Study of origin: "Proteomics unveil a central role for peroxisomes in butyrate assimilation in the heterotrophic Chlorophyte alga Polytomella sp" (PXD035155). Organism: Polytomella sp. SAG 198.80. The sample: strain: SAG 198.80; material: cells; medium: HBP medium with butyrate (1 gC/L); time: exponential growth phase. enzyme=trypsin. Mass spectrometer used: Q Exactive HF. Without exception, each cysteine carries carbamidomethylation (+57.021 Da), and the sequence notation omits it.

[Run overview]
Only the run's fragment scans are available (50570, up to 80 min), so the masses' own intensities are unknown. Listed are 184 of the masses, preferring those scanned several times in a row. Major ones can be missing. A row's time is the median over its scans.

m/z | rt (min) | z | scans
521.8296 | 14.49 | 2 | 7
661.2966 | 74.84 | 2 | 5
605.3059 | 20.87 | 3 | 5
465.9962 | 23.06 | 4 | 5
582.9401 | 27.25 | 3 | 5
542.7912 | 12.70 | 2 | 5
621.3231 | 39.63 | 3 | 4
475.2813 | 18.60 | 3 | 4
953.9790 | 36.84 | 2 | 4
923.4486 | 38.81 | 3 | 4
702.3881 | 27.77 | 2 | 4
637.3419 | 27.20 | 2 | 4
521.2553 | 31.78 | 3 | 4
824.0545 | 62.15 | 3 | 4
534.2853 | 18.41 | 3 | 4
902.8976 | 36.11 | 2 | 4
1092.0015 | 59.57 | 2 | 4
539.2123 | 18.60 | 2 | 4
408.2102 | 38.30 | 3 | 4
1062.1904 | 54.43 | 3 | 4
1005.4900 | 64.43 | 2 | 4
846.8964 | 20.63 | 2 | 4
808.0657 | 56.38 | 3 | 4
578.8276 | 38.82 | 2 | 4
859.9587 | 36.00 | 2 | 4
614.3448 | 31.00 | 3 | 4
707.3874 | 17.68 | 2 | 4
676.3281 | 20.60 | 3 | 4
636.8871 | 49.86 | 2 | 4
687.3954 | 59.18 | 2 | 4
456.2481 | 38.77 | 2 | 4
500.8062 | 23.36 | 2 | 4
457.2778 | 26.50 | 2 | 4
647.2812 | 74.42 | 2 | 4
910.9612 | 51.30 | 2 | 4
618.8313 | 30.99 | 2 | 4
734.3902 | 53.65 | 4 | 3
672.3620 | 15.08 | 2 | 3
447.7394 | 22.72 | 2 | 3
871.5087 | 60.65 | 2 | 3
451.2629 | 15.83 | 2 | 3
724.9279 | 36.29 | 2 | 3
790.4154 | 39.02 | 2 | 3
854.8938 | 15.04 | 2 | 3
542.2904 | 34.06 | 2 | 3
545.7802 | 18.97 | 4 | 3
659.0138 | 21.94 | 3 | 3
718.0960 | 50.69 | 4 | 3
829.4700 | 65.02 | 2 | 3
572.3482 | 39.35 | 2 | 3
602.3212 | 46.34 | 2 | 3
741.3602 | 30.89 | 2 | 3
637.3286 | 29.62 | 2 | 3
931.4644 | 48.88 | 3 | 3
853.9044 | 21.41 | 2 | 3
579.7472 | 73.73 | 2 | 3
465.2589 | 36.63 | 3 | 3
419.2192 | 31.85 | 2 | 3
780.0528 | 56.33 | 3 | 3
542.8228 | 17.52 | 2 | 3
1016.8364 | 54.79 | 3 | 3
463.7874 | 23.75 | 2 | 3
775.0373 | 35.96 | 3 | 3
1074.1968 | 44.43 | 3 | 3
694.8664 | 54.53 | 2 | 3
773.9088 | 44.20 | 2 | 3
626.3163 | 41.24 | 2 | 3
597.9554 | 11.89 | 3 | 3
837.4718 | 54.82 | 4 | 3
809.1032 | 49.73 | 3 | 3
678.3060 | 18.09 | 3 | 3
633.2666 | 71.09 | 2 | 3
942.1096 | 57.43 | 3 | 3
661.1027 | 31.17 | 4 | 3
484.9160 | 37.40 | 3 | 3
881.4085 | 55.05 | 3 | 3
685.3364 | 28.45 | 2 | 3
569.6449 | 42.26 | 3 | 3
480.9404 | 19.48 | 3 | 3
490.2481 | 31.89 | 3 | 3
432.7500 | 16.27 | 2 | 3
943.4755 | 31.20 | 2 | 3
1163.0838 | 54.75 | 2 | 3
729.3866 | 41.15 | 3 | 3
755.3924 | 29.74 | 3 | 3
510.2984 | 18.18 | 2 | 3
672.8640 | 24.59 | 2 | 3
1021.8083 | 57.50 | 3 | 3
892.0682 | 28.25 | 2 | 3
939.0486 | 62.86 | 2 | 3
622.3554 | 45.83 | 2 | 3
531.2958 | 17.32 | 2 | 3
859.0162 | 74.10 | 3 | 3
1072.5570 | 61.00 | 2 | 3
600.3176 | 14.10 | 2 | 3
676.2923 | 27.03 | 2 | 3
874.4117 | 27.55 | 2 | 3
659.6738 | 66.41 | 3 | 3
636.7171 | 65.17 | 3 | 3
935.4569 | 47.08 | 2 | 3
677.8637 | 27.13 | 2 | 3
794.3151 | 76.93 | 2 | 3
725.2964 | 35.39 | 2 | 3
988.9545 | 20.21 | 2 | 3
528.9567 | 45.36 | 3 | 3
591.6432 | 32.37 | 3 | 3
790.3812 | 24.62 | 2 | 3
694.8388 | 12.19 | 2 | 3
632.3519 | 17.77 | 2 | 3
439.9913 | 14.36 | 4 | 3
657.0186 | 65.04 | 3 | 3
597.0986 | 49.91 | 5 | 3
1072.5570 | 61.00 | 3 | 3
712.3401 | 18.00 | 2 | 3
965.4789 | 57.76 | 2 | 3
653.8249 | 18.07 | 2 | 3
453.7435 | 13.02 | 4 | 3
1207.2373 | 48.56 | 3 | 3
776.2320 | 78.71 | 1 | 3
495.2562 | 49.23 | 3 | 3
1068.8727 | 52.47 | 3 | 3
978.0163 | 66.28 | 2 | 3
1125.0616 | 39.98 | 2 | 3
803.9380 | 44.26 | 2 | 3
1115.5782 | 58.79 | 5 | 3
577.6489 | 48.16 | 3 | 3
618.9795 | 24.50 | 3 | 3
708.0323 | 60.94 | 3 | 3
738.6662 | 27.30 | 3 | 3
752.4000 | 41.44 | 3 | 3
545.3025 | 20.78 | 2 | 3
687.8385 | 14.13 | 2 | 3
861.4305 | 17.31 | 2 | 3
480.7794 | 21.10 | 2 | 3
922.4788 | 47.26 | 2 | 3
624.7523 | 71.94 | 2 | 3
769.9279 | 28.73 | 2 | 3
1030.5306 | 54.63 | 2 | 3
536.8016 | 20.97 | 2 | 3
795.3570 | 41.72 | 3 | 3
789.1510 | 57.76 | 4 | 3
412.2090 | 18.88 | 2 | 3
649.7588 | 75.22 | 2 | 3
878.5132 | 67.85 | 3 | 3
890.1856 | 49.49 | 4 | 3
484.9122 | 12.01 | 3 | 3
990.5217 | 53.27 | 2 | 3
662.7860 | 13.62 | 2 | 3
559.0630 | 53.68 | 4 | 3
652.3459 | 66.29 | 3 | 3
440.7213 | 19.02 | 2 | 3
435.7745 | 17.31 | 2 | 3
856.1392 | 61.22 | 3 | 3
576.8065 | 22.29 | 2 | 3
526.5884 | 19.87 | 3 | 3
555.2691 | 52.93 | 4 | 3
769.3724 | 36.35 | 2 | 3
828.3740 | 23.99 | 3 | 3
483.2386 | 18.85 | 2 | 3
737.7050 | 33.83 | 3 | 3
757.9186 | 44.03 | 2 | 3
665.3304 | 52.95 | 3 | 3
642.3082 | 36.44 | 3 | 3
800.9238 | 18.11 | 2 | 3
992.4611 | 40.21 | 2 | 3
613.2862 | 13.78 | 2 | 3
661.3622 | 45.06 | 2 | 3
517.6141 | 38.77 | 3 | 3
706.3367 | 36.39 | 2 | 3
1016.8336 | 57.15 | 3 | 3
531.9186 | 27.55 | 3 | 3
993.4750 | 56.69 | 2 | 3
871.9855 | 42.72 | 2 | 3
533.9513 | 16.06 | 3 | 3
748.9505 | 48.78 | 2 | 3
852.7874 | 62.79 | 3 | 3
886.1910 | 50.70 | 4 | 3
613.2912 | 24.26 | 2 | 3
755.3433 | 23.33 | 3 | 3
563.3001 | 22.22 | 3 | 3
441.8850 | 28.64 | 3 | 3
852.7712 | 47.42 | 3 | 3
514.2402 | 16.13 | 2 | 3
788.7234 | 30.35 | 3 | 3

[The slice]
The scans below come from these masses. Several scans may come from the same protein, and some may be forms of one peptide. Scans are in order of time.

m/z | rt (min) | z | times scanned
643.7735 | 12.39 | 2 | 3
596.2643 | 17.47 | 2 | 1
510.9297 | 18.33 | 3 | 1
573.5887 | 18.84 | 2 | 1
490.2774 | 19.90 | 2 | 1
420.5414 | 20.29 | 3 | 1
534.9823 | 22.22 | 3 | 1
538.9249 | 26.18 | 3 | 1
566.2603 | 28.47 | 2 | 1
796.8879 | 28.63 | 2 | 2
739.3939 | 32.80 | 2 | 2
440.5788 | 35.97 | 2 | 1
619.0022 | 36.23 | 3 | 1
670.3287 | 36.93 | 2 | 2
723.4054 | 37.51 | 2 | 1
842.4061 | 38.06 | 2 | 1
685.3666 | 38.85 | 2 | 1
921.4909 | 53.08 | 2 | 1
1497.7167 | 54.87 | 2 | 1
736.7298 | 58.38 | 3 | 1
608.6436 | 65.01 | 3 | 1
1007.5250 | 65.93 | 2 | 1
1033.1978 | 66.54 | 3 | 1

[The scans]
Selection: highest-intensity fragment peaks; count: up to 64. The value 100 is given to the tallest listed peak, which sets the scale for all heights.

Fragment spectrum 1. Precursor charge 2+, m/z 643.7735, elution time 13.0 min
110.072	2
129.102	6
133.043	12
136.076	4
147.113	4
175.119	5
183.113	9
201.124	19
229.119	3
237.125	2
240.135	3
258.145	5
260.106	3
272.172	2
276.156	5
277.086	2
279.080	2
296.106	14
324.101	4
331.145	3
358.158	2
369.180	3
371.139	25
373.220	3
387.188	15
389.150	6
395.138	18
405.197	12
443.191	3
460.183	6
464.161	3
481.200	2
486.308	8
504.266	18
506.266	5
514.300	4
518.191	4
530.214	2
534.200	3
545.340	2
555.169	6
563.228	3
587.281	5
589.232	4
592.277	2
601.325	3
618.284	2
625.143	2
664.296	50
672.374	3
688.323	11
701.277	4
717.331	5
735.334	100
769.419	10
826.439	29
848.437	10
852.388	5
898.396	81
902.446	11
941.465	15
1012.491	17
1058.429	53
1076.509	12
Interpretation: EVCYACVEEK
Est. probability: 99%
Source protein: Clathrin heavy chain (PPAR00522_LOCUS12783, A0A7S0V4E8, Polytomella parva)
Fragment assignments:
147.11 → y1
276.16 → y2
405.20 → y3
504.27 → y4
664.30 → y5
735.33 → y6
898.40 → y7
1058.43 → y8
229.12 → b2
389.15 → b3
129.10 → y1-H2O
258.15 → y2-H2O
387.19 → y3-H2O
717.33 → y6-H2O
371.14 → b3-H2O
534.20 → b4-H2O
201.12 → a2
260.11 → internal VC
296.11 → internal CY-CO
324.10 → internal CY
331.15 → internal ACV
395.14 → internal CYA
460.18 → internal ACVE
518.19 → internal CVEE
555.17 → internal CYAC
133.04 → immonium C(cam)
136.08 → immonium Y

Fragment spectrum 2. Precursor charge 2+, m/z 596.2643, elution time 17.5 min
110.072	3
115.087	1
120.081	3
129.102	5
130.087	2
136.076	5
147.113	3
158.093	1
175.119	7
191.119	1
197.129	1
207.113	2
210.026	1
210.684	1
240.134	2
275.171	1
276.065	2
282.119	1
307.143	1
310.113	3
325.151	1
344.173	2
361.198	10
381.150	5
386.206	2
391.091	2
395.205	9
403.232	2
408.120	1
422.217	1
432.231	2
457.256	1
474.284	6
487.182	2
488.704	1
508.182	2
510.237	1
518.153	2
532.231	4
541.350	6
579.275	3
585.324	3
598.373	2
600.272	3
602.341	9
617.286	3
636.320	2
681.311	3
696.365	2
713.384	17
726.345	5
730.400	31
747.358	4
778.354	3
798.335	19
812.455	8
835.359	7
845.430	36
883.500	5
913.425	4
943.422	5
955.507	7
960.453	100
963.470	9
Interpretation: ACDDQQLWR
Est. probability: 99%
Source protein: Clathrin heavy chain (PPAR00522_LOCUS12783, A0A7S0V4E8, Polytomella parva)
Fragment assignments:
175.12 → y1
361.20 → y2
474.28 → y3
602.34 → y4
730.40 → y5
845.43 → y6
960.45 → y7
158.09 → y1-NH3
344.17 → y2-NH3
457.26 → y3-NH3
943.42 → y7-NH3
276.07 → internal CD
391.09 → internal CDD
487.18 → internal DDQQ

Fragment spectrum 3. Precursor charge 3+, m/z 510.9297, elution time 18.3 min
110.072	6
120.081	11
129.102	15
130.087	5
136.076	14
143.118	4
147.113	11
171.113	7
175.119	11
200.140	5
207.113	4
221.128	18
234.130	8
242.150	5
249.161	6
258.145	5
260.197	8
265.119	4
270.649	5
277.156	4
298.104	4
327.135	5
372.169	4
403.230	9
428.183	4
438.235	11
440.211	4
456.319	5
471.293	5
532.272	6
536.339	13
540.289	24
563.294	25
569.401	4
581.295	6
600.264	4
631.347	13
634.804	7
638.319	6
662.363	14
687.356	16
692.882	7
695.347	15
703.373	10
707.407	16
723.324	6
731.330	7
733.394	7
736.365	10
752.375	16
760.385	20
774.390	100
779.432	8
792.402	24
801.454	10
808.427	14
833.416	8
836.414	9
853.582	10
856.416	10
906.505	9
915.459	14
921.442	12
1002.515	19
Interpretation: unidentified

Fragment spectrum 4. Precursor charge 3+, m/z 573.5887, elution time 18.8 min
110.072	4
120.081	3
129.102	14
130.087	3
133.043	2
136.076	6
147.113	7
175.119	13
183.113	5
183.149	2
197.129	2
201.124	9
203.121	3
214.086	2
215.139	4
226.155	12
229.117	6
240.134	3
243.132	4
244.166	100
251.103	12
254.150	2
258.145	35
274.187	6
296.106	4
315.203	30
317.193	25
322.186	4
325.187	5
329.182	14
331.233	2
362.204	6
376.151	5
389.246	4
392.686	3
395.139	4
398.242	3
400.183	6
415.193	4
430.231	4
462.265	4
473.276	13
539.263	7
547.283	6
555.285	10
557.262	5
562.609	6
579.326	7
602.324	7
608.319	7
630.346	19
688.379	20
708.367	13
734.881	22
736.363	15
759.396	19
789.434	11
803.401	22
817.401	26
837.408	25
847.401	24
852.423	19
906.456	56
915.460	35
Compared with scan 1, the neutral mass is about 432.21 Da heavier. The peaks in common include that scan's b2. Moved by the same mass: scan 1's y1 to 579.33 (y4 here), y2 to 708.37 (y5 here), y3 to 837.41 (y6 here).
Interpretation: EVCYACVEEKEFR
Est. probability: 75%
Source protein: Clathrin heavy chain (PPAR00522_LOCUS12783, A0A7S0V4E8, Polytomella parva), if the peptide is right
Fragment assignments:
175.12 → y1
322.19 → y2
579.33 → y4
708.37 → y5
837.41 → y6
229.12 → b2
201.12 → a2
120.08 → immonium F
133.04 → immonium C(cam)
136.08 → immonium Y

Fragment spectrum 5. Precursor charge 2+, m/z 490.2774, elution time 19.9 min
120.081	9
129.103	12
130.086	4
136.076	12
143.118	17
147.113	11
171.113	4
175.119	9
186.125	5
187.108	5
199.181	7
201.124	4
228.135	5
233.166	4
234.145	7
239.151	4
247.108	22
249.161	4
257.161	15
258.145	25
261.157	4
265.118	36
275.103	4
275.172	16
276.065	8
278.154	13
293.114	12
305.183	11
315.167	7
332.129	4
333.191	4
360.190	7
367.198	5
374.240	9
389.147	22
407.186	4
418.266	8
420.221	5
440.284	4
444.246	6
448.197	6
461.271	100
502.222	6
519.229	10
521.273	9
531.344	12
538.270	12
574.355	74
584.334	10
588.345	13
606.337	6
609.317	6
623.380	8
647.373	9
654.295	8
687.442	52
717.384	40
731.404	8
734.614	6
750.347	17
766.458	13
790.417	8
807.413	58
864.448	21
Interpretation: EYLISVQK
Est. probability: 99%
Source protein: Clathrin heavy chain (PPAR00522_LOCUS12783, A0A7S0V4E8, Polytomella parva)
Fragment assignments:
147.11 → y1
275.17 → y2
374.24 → y3
461.27 → y4
574.36 → y5
687.44 → y6
293.11 → b2
129.10 → y1-H2O
130.09 → y1-NH3
257.16 → y2-H2O
258.15 → y2-NH3
444.25 → y4-NH3
275.10 → b2-H2O
265.12 → a2
187.11 → internal SV
201.12 → internal IS
228.14 → internal VQ
315.17 → internal SVQ
136.08 → immonium Y

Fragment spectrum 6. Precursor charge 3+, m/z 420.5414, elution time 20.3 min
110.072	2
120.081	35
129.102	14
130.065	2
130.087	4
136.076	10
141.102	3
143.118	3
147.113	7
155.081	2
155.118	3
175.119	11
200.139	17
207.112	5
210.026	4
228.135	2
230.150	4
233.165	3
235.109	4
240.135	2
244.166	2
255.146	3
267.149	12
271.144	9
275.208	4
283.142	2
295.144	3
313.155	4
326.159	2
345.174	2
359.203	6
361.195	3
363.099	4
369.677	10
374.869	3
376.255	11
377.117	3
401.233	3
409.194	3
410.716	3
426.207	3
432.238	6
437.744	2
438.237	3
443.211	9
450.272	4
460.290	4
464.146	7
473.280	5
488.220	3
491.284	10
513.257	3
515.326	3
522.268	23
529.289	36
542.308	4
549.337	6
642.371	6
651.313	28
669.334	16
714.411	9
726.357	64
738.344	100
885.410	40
Interpretation: NLFFSCDTKK
Est. probability: 99%
Source protein: UDP-glucose 6-dehydrogenase (PPAR00522_LOCUS13861, A0A7S0YIZ8, Polytomella parva)
Fragment assignments:
147.11 → y1
275.21 → y2
376.26 → y3
491.28 → y4
651.31 → y5
326.16 → y5²⁺
738.34 → y6
369.68 → y6²⁺
885.41 → y7
443.21 → y7²⁺
228.14 → b2
522.27 → b4
129.10 → y1-H2O
130.09 → y1-NH3
200.14 → a2
207.11 → internal FS-CO
230.15 → internal TK
235.11 → internal FS
267.15 → internal FF-CO
295.14 → internal FF
345.17 → internal DTK
363.10 → internal SCD
464.15 → internal SCDT
120.08 → immonium F

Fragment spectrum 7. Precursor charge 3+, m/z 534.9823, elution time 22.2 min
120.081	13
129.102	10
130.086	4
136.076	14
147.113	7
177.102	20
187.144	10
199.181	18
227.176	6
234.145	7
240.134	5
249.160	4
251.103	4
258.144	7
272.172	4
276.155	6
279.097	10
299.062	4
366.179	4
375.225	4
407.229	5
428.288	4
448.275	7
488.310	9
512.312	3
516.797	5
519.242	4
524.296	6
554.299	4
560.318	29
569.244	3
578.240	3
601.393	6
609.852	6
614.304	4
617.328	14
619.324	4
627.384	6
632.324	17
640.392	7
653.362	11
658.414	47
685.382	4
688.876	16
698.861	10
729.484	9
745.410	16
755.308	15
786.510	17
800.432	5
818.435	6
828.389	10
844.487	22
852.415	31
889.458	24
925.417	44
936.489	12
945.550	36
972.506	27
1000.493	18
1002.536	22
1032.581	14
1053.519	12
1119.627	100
Interpretation: LIASVSSTDKIIVEK
Est. probability: 99%
Source protein: UDP-glucose 6-dehydrogenase (PPAR00522_LOCUS13861, A0A7S0YIZ8, Polytomella parva)
Fragment assignments:
147.11 → y1
276.16 → y2
375.23 → y3
488.31 → y4
601.39 → y5
729.48 → y6
945.55 → y8
1032.58 → y9
516.80 → y9²⁺
1119.63 → y10
560.32 → y10²⁺
609.85 → y11²⁺
653.36 → y12²⁺
688.88 → y13²⁺
227.18 → b2
1002.54 → b10
129.10 → y1-H2O
130.09 → y1-NH3
258.14 → y2-H2O
199.18 → a2

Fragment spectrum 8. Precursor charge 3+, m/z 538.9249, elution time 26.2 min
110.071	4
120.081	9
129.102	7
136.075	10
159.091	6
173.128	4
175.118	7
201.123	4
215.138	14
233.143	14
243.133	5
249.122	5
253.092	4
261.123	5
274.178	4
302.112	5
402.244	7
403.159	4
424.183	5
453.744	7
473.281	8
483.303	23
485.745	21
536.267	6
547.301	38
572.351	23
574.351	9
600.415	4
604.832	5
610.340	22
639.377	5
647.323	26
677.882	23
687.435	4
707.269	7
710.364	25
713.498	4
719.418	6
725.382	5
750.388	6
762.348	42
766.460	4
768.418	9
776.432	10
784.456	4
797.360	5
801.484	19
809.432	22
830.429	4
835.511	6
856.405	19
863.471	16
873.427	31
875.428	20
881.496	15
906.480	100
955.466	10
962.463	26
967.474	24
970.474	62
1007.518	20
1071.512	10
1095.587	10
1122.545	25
Interpretation: LEWDTPYYPM[+15.9949]KR
Est. probability: 99%
Source protein: UDP-glucose 6-dehydrogenase (PPAR00522_LOCUS13861, A0A7S0YIZ8, Polytomella parva)
Fragment assignments:
175.12 → y1
547.30 → y4
710.36 → y5
873.43 → y6
970.47 → y7
485.75 → y7²⁺
536.27 → y8²⁺
243.13 → b2
483.30 → y4-CH4SO
809.43 → y6-CH4SO
856.41 → y6-NH3
906.48 → y7-CH4SO
453.74 → y7-CH4SO²⁺
215.14 → a2
403.16 → internal WDT
424.18 → internal PYY
136.08 → immonium Y
159.09 → immonium W

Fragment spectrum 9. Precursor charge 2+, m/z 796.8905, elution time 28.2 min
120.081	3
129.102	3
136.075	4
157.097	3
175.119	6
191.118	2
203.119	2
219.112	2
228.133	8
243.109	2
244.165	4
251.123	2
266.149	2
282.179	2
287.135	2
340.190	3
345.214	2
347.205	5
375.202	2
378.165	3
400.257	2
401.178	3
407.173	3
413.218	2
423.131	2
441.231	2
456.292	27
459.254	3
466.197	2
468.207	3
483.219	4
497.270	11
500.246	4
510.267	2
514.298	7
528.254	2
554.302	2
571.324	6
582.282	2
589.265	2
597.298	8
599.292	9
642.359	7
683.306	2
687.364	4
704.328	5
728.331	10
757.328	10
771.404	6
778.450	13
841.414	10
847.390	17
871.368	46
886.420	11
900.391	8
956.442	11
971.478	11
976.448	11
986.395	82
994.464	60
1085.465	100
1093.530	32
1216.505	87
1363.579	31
Interpretation: VSANQVFCDINTPK
Est. probability: 99%
Source protein: UDP-glucose 6-dehydrogenase (PPAR00522_LOCUS13861, A0A7S0YIZ8, Polytomella parva)
Fragment assignments:
244.17 → y2
345.21 → y3
459.25 → y4
687.36 → y6
847.39 → y7
994.46 → y8
1093.53 → y9
500.25 → b5
129.10 → y1-H2O
976.45 → y8-H2O
483.22 → b5-NH3
582.28 → b6-NH3
120.08 → immonium F

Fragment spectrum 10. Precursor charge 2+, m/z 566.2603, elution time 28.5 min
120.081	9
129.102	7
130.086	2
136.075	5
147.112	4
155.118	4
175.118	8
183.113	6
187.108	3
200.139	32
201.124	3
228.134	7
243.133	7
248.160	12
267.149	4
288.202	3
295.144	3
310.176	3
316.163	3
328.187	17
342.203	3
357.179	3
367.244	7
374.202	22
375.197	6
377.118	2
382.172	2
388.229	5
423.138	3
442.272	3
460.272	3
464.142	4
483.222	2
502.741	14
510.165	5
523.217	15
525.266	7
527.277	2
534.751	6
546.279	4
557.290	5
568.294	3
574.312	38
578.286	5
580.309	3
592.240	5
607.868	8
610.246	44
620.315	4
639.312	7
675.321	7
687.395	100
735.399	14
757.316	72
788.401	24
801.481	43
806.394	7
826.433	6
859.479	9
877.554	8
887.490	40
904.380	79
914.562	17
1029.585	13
Compared with scan 6, the neutral mass is about 128.10 Da lighter. Recurring here: that scan's b2 and y1. Moved by the same mass: that scan's y3 to 248.16 (y2 here), y5 to 523.22 (y4 here), y6 to 610.25 (y5 here), y7 to 757.32 (y6 here).
Interpretation: NLFFSCDTK
Est. probability: 99%
Source protein: UDP-glucose 6-dehydrogenase (PPAR00522_LOCUS13861, A0A7S0YIZ8, Polytomella parva)
Fragment assignments:
147.11 → y1
248.16 → y2
523.22 → y4
610.25 → y5
757.32 → y6
904.38 → y7
228.13 → b2
375.20 → b3
129.10 → y1-H2O
130.09 → y1-NH3
592.24 → y5-H2O
200.14 → a2
382.17 → internal FFS
464.14 → internal SCDT
510.17 → internal FSCD
120.08 → immonium F

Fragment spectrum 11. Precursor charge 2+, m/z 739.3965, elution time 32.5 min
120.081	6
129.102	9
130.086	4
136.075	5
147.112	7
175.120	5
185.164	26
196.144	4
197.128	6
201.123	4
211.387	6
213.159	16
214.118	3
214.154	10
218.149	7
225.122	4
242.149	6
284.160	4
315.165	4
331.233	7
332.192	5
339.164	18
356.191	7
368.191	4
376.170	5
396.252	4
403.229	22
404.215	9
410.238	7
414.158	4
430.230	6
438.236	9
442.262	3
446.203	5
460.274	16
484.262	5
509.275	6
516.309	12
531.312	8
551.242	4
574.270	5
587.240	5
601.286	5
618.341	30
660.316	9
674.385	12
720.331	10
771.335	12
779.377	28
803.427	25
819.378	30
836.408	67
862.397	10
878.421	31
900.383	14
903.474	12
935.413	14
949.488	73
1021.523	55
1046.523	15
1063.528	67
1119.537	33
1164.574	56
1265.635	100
Interpretation: IVTTNLW[+31.9898]SAELAK
Est. probability: 90%
Source protein: UDP-glucose 6-dehydrogenase (PPAR00522_LOCUS13861, A0A7S0YIZ8, Polytomella parva)
Fragment assignments:
147.11 → y1
218.15 → y2
331.23 → y3
460.27 → y4
531.31 → y5
618.34 → y6
836.41 → y7
949.49 → y8
1063.53 → y9
1164.57 → y10
1265.64 → y11
213.16 → b2
129.10 → y1-H2O
130.09 → y1-NH3
201.12 → y2-NH3
442.26 → y4-H2O
819.38 → y7-NH3
1046.52 → y9-NH3
185.16 → a2
430.23 → internal TTNL
446.20 → internal NLW[+31.9898]

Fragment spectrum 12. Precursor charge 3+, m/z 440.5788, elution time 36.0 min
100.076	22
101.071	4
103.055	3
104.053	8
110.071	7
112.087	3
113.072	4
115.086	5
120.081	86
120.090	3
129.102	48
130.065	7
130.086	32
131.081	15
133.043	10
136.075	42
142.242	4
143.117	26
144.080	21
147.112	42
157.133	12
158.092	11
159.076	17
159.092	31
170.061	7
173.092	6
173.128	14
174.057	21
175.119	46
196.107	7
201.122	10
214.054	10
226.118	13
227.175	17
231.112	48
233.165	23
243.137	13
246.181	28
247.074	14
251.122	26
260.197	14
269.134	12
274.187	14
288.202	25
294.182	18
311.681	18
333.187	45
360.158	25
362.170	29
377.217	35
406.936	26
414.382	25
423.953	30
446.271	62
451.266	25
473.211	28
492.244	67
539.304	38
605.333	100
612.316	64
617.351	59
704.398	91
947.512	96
Interpretation: GTTLDKVIDMVK
Est. probability: 99%
Source protein: tryptophan synthase (A6XGU3, Polytomella parva)
Fragment assignments:
147.11 → y1
246.18 → y2
377.22 → y3
492.24 → y4
605.33 → y5
704.40 → y6
947.51 → y8
159.08 → b2
129.10 → y1-H2O
130.09 → y1-NH3
131.08 → a2
360.16 → internal IDM
104.05 → immonium M

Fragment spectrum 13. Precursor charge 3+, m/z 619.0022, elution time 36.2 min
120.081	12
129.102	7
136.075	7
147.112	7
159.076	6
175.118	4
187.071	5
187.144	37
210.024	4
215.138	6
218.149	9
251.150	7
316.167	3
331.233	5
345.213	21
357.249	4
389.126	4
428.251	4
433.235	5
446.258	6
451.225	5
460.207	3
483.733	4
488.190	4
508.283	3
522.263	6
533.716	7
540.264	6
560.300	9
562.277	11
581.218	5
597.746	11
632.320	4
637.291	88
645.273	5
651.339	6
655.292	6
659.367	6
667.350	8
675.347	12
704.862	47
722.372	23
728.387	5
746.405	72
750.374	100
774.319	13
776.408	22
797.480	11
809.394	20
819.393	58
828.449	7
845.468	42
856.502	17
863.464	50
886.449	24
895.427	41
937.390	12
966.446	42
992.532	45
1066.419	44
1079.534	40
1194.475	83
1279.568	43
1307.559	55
Interpretation: HLAEADIIFVSVNTPTK
Est. probability: 99%
Source protein: UDP-glucose 6-dehydrogenase (PPAR00522_LOCUS13861, A0A7S0YIZ8, Polytomella parva)
Fragment assignments:
147.11 → y1
345.21 → y3
446.26 → y4
560.30 → y5
659.37 → y6
746.41 → y7
845.47 → y8
992.53 → y9
251.15 → b2
451.23 → b4
522.26 → b5
637.29 → b6
750.37 → b7
863.46 → b8
129.10 → y1-H2O
428.25 → y4-H2O
728.39 → y7-H2O
828.45 → y8-NH3
120.08 → immonium F

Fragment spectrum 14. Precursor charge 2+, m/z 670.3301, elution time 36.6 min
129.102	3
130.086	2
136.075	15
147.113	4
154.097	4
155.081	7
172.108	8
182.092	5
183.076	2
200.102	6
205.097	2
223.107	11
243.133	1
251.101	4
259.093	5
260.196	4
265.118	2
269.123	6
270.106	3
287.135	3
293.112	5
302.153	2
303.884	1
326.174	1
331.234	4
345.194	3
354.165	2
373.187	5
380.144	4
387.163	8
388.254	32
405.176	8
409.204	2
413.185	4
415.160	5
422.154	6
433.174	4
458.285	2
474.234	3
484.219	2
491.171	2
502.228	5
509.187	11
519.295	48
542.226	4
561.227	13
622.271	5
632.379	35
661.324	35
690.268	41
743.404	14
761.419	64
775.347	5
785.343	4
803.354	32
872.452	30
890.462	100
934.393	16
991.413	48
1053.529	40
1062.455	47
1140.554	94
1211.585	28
Interpretation: QASYEEIMGALK
Est. probability: 75%
Fragment assignments:
147.11 → y1
260.20 → y2
331.23 → y3
388.25 → y4
519.30 → y5
632.38 → y6
761.42 → y7
890.46 → y8
1053.53 → y9
1140.55 → y10
1211.59 → y11
200.10 → b2
287.14 → b3
129.10 → y1-H2O
130.09 → y1-NH3
743.40 → y7-H2O
872.45 → y8-H2O
182.09 → b2-H2O
183.08 → b2-NH3
269.12 → b3-H2O
270.11 → b3-NH3
433.17 → b4-NH3
561.23 → b5-H2O
690.27 → b6-H2O
803.35 → b7-H2O
934.39 → b8-H2O
991.41 → b9-H2O
1062.46 → b10-H2O
172.11 → a2
661.32 → precursor-H2O²⁺
223.11 → internal SY-CO
243.13 → internal EI
251.10 → internal SY
259.09 → internal EE
265.12 → internal YE-CO
293.11 → internal YE
302.15 → internal IMG
373.19 → internal IMGA
380.14 → internal SYE
422.15 → internal YEE
509.19 → internal SYEE
136.08 → immonium Y

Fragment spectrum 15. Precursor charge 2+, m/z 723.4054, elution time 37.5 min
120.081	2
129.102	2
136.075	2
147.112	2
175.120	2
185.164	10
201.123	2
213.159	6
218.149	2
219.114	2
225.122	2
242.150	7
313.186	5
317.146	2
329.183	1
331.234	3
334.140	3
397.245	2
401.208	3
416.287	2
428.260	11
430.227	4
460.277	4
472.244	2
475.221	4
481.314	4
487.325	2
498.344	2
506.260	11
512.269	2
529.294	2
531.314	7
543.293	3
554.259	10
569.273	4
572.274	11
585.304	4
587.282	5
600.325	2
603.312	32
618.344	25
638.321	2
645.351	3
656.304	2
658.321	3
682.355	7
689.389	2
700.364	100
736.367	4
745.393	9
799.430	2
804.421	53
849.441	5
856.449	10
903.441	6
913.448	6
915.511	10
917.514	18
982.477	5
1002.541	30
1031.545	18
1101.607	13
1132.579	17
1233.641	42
Relative to scan 11, the neutral mass is about 31.98 Da lighter. The peaks in common include scan 11's b2, y1, y2, y3, y4, y5 and y6. Moved by the same mass: that scan's y7 to 804.42, y8 to 917.51, y9 to 1031.55, y10 to 1132.58, y11 to 1233.64.
Interpretation: IVTTNLWSAELAK
Est. probability: 99%
Source protein: UDP-glucose 6-dehydrogenase (PPAR00522_LOCUS13861, A0A7S0YIZ8, Polytomella parva)
Fragment assignments:
147.11 → y1
218.15 → y2
331.23 → y3
460.28 → y4
531.31 → y5
618.34 → y6
804.42 → y7
917.51 → y8
1031.55 → y9
1132.58 → y10
1233.64 → y11
213.16 → b2
529.29 → b5
129.10 → y1-H2O
201.12 → y2-NH3
600.33 → y6-H2O
397.25 → b4-H2O
512.27 → b5-NH3
185.16 → a2
317.15 → internal TTN
329.18 → internal TNL
430.23 → internal TTNL

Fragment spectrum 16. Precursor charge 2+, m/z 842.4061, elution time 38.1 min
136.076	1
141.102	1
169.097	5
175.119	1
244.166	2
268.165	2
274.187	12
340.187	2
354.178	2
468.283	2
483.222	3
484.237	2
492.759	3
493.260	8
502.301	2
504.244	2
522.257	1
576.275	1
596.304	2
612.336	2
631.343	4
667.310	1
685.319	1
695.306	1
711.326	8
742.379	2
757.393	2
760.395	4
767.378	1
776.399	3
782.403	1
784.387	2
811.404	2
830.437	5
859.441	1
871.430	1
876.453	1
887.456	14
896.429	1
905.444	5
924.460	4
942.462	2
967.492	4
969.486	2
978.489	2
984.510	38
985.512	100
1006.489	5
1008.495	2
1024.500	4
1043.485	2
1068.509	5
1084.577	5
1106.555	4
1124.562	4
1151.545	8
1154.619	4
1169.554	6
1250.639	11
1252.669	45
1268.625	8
Interpretation: GLINDGATCFIYDPK
Est. probability: 90%
Source protein: UDP-glucose 6-dehydrogenase (PPAR00522_LOCUS13861, A0A7S0YIZ8, Polytomella parva)
Fragment assignments:
244.17 → y2
522.26 → y4
782.40 → y6
1043.49 → y8
742.38 → b8
504.24 → y4-H2O
136.08 → immonium Y

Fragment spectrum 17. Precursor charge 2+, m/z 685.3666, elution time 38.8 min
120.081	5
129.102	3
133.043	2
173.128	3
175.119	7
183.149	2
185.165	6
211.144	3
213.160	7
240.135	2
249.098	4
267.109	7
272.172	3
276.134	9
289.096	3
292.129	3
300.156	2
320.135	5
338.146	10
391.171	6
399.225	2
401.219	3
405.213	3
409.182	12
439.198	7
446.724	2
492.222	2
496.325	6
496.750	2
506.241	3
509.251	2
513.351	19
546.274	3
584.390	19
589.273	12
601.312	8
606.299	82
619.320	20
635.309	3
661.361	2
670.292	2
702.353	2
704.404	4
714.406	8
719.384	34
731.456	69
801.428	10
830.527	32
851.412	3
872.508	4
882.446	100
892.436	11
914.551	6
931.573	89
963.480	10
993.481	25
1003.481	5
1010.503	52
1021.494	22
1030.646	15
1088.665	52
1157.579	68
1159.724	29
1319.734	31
Interpretation: VLFQYIPNYGR
Est. probability: 99%
Source protein: Clathrin heavy chain (PPAR00522_LOCUS12783, A0A7S0V4E8, Polytomella parva)
Fragment assignments:
175.12 → y1
509.25 → y4
606.30 → y5
719.38 → y6
882.45 → y7
1010.50 → y8
1157.58 → y9
213.16 → b2
492.22 → y4-NH3
589.27 → y5-NH3
702.35 → y6-NH3
993.48 → y8-NH3
185.17 → a2
183.15 → internal IP-CO
211.14 → internal IP
276.13 → internal FQ
292.13 → internal QY
405.21 → internal QYI
439.20 → internal FQY
120.08 → immonium F

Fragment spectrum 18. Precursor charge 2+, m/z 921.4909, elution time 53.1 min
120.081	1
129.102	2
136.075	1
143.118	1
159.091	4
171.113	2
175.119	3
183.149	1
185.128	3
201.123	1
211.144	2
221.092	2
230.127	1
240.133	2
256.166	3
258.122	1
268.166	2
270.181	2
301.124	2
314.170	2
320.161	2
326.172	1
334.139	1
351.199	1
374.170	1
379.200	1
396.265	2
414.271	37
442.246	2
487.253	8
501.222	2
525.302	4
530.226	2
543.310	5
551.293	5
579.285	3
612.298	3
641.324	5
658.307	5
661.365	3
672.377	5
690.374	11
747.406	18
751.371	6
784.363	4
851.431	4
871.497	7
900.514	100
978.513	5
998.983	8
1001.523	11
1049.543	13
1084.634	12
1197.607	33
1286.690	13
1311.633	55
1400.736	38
Interpretation: IAAWNSDALPIFEPGLK
Est. probability: 99%
Source protein: UDP-glucose 6-dehydrogenase (PPAR00522_LOCUS13861, A0A7S0YIZ8, Polytomella parva)
Fragment assignments:
414.27 → y4
543.31 → y5
690.37 → y6
900.51 → y8
1084.63 → y10
1286.69 → y12
1400.74 → y13
185.13 → b2
256.17 → b3
442.25 → b4
129.10 → y1-H2O
525.30 → y5-H2O
672.38 → y6-H2O
143.12 → internal GL-CO
171.11 → internal GL
183.15 → internal LP-CO
211.14 → internal LP
230.13 → internal AW-CO
258.12 → internal AW
268.17 → internal PGL
374.17 → internal FEP
487.25 → internal PIFE
641.32 → internal PIFEPG
120.08 → immonium F
159.09 → immonium W

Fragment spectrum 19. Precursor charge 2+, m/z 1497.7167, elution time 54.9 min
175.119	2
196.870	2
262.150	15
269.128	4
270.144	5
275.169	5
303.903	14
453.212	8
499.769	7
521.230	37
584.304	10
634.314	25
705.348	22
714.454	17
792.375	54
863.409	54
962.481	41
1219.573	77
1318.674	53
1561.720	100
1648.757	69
Interpretation: ISSINSISALCEASGADVQEVASAIGSDSR
Est. probability: 90%
Source protein: UDP-glucose 6-dehydrogenase (PPAR00522_LOCUS13861, A0A7S0YIZ8, Polytomella parva)
Fragment assignments:
175.12 → y1
262.15 → y2
521.23 → y5
634.31 → y6
705.35 → y7
792.38 → y8
863.41 → y9
962.48 → y10
1219.57 → y12
1318.67 → y13
1561.72 → y16
1648.76 → y17
270.14 → b3-H2O
584.30 → b6-H2O

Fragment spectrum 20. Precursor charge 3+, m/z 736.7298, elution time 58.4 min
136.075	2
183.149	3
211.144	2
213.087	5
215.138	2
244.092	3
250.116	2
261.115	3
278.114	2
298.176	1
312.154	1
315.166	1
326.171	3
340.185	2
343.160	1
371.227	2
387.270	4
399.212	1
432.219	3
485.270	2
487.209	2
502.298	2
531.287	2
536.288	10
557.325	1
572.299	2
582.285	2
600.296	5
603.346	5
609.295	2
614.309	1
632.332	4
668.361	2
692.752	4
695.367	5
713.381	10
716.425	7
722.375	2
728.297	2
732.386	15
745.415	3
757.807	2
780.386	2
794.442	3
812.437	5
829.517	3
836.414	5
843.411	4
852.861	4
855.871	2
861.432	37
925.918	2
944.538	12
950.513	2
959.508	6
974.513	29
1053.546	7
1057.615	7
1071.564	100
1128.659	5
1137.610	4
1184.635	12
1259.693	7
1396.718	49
Interpretation: DAGVSGLLVPDIPLEETDIVR
Est. probability: 99%
Source protein: tryptophan synthase (A6XGU3, Polytomella parva)
Fragment assignments:
387.27 → y3
502.30 → y4
603.35 → y5
732.39 → y6
861.43 → y7
974.51 → y8
1071.56 → y9
536.29 → y9²⁺
1184.64 → y10
1396.72 → y12
244.09 → b3
343.16 → b4
487.21 → b6
600.30 → b7
713.38 → b8
1137.61 → b12
485.27 → y4-NH3
843.41 → y7-H2O
1053.55 → y9-H2O
582.29 → b7-H2O
695.37 → b8-H2O
794.44 → b9-H2O
315.17 → a4
572.30 → a7
183.15 → internal IP-CO
211.14 → internal IP
213.09 → internal PD
312.15 → internal VPD
326.17 → internal PDI
340.19 → internal PLE
371.23 → internal SGLL

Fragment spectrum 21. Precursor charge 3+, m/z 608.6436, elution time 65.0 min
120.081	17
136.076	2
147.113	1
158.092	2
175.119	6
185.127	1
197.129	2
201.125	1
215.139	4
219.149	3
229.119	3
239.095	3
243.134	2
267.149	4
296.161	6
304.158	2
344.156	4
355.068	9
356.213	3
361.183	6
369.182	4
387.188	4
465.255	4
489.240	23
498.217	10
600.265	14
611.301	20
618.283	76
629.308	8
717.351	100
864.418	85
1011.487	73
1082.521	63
Interpretation: ELASDLLAFFVEQGER
Est. probability: 99%
Source protein: Clathrin heavy chain (PPAR00522_LOCUS12783, A0A7S0V4E8, Polytomella parva)
Fragment assignments:
175.12 → y1
304.16 → y2
361.18 → y3
489.24 → y4
618.28 → y5
717.35 → y6
864.42 → y7
1011.49 → y8
1082.52 → y9
243.13 → b2
629.31 → b6
158.09 → y1-NH3
344.16 → y3-NH3
296.16 → b3-H2O
498.22 → b5-H2O
611.30 → b6-H2O
215.14 → a2
185.13 → internal LA
201.13 → internal DL-CO
229.12 → internal DL
387.19 → internal LASD
120.08 → immonium F

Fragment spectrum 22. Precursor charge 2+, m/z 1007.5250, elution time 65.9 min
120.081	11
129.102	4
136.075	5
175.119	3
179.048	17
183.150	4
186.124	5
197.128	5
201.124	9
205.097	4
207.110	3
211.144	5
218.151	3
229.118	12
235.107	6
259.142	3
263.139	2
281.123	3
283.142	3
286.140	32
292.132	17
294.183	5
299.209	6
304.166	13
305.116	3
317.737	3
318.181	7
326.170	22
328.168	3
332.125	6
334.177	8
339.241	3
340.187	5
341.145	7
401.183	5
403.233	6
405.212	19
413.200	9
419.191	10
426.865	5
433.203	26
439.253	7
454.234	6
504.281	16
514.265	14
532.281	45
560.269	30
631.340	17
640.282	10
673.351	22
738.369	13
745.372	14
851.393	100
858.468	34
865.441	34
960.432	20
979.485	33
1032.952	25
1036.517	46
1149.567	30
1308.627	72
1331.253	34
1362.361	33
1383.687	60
Interpretation: DIGFVVYALGKPLDSFIC
Est. probability: 99%
Source protein: UDP-glucose 6-dehydrogenase (PPAR00522_LOCUS13861, A0A7S0YIZ8, Polytomella parva)
Fragment assignments:
179.05 → y1
292.13 → y2
851.39 → y7
979.49 → y8
1036.52 → y9
1383.69 → y12
229.12 → b2
286.14 → b3
433.20 → b4
532.28 → b5
631.34 → b6
865.44 → b8
514.27 → b5-H2O
201.12 → a2
405.21 → a4
504.28 → a5
183.15 → internal PL-CO
186.12 → internal GK
205.10 → internal GF
207.11 → internal YA-CO
211.14 → internal PL
235.11 → internal YA
263.14 → internal VY
299.21 → internal LGK
304.17 → internal GFV
318.18 → internal IGF
326.17 → internal PLD
334.18 → internal VYA
403.23 → internal GFVV
413.20 → internal PLDS
560.27 → internal PLDSF
673.35 → internal PLDSFI
120.08 → immonium F
136.08 → immonium Y

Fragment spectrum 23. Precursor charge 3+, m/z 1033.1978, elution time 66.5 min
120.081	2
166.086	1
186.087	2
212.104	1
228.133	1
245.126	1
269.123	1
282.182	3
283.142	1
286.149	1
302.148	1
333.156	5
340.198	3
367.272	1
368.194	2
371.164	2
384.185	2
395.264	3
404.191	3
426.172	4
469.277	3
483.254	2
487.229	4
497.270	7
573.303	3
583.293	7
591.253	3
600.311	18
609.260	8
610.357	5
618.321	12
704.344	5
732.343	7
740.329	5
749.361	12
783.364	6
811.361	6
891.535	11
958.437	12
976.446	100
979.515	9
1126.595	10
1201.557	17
Interpretation: NAFATLMPLALPATNILSGPGAPGGGVGGGSGGAF
Est. probability: 90%
Source protein: Clathrin heavy chain (PPAR00522_LOCUS12783, A0A7S0V4E8, Polytomella parva)
Fragment assignments:
166.09 → y1
609.26 → y8
976.45 → y13
1201.56 → y16
186.09 → b2
333.16 → b3
404.19 → b4
618.32 → b6
749.36 → b7
591.25 → y8-H2O
958.44 → y13-H2O
487.23 → b5-H2O
600.31 → b6-H2O
732.34 → b7-NH3
1126.60 → b11-NH3
212.10 → internal GPG
228.13 → internal NI
269.12 → internal PGGG
282.18 → internal PLA
368.19 → internal PGGGV
384.19 → internal PATN
395.26 → internal PLAL
497.27 → internal PATNI
610.36 → internal PATNIL
120.08 → immonium F

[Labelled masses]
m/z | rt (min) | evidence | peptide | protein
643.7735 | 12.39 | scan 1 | EVCYACVEEK | Clathrin heavy chain (A0A7S0V4E8)
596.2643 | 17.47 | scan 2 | ACDDQQLWR | Clathrin heavy chain (A0A7S0V4E8)
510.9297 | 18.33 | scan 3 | unassigned | -
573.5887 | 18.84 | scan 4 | EVCYACVEEKEFR (uncertain) | Clathrin heavy chain (A0A7S0V4E8), if the peptide is right
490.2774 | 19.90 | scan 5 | EYLISVQK | Clathrin heavy chain (A0A7S0V4E8)
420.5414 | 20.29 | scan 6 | NLFFSCDTKK | UDP-glucose 6-dehydrogenase (A0A7S0YIZ8)
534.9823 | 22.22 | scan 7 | LIASVSSTDKIIVEK | UDP-glucose 6-dehydrogenase (A0A7S0YIZ8)
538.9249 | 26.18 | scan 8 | LEWDTPYYPM[+15.9949]KR | UDP-glucose 6-dehydrogenase (A0A7S0YIZ8)
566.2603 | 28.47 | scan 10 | NLFFSCDTK | UDP-glucose 6-dehydrogenase (A0A7S0YIZ8)
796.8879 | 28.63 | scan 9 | VSANQVFCDINTPK | UDP-glucose 6-dehydrogenase (A0A7S0YIZ8)
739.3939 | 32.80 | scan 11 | IVTTNLW[+31.9898]SAELAK | UDP-glucose 6-dehydrogenase (A0A7S0YIZ8)
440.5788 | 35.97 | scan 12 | GTTLDKVIDMVK | tryptophan synthase (A6XGU3)
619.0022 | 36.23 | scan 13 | HLAEADIIFVSVNTPTK | UDP-glucose 6-dehydrogenase (A0A7S0YIZ8)
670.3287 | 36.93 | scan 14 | QASYEEIMGALK (uncertain) | -
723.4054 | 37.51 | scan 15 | IVTTNLWSAELAK | UDP-glucose 6-dehydrogenase (A0A7S0YIZ8)
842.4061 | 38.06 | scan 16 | GLINDGATCFIYDPK | UDP-glucose 6-dehydrogenase (A0A7S0YIZ8)
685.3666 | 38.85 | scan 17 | VLFQYIPNYGR | Clathrin heavy chain (A0A7S0V4E8)
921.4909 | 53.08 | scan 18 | IAAWNSDALPIFEPGLK | UDP-glucose 6-dehydrogenase (A0A7S0YIZ8)
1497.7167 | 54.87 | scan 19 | ISSINSISALCEASGADVQEVASAIGSDSR | UDP-glucose 6-dehydrogenase (A0A7S0YIZ8)
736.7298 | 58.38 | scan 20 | DAGVSGLLVPDIPLEETDIVR | tryptophan synthase (A6XGU3)
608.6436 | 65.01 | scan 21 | ELASDLLAFFVEQGER | Clathrin heavy chain (A0A7S0V4E8)
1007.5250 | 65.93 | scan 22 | DIGFVVYALGKPLDSFIC | UDP-glucose 6-dehydrogenase (A0A7S0YIZ8)
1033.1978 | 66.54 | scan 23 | NAFATLMPLALPATNILSGPGAPGGGVGGGSGGAF | Clathrin heavy chain (A0A7S0V4E8)

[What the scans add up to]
- Scans 1, 2, 5, 17, 21 and 23: 6 peptides of Clathrin heavy chain (PPAR00522_LOCUS12783, A0A7S0V4E8, Polytomella parva). These scans cover residues 1222-1232, 1261-1270, 1357-1365, 1456-1463, 1554-1569 and 1645-1679 of its 1679 residues. Scan 4 may belong here too.
- Scans 6, 7, 8, 9, 10, 11, 13, 15, 16, 18, 19 and 22: 11 peptides of UDP-glucose 6-dehydrogenase (PPAR00522_LOCUS13861, A0A7S0YIZ8, Polytomella parva). These scans cover residues 38-54, 64-90, 111-125, 205-217, 228-257, 353-393 and 458-475 of its 475 residues.
- Scans 12 and 20: 2 peptides of tryptophan synthase (A6XGU3, Polytomella parva). These scans cover residues 23-34 and 67-87 of its 139 residues.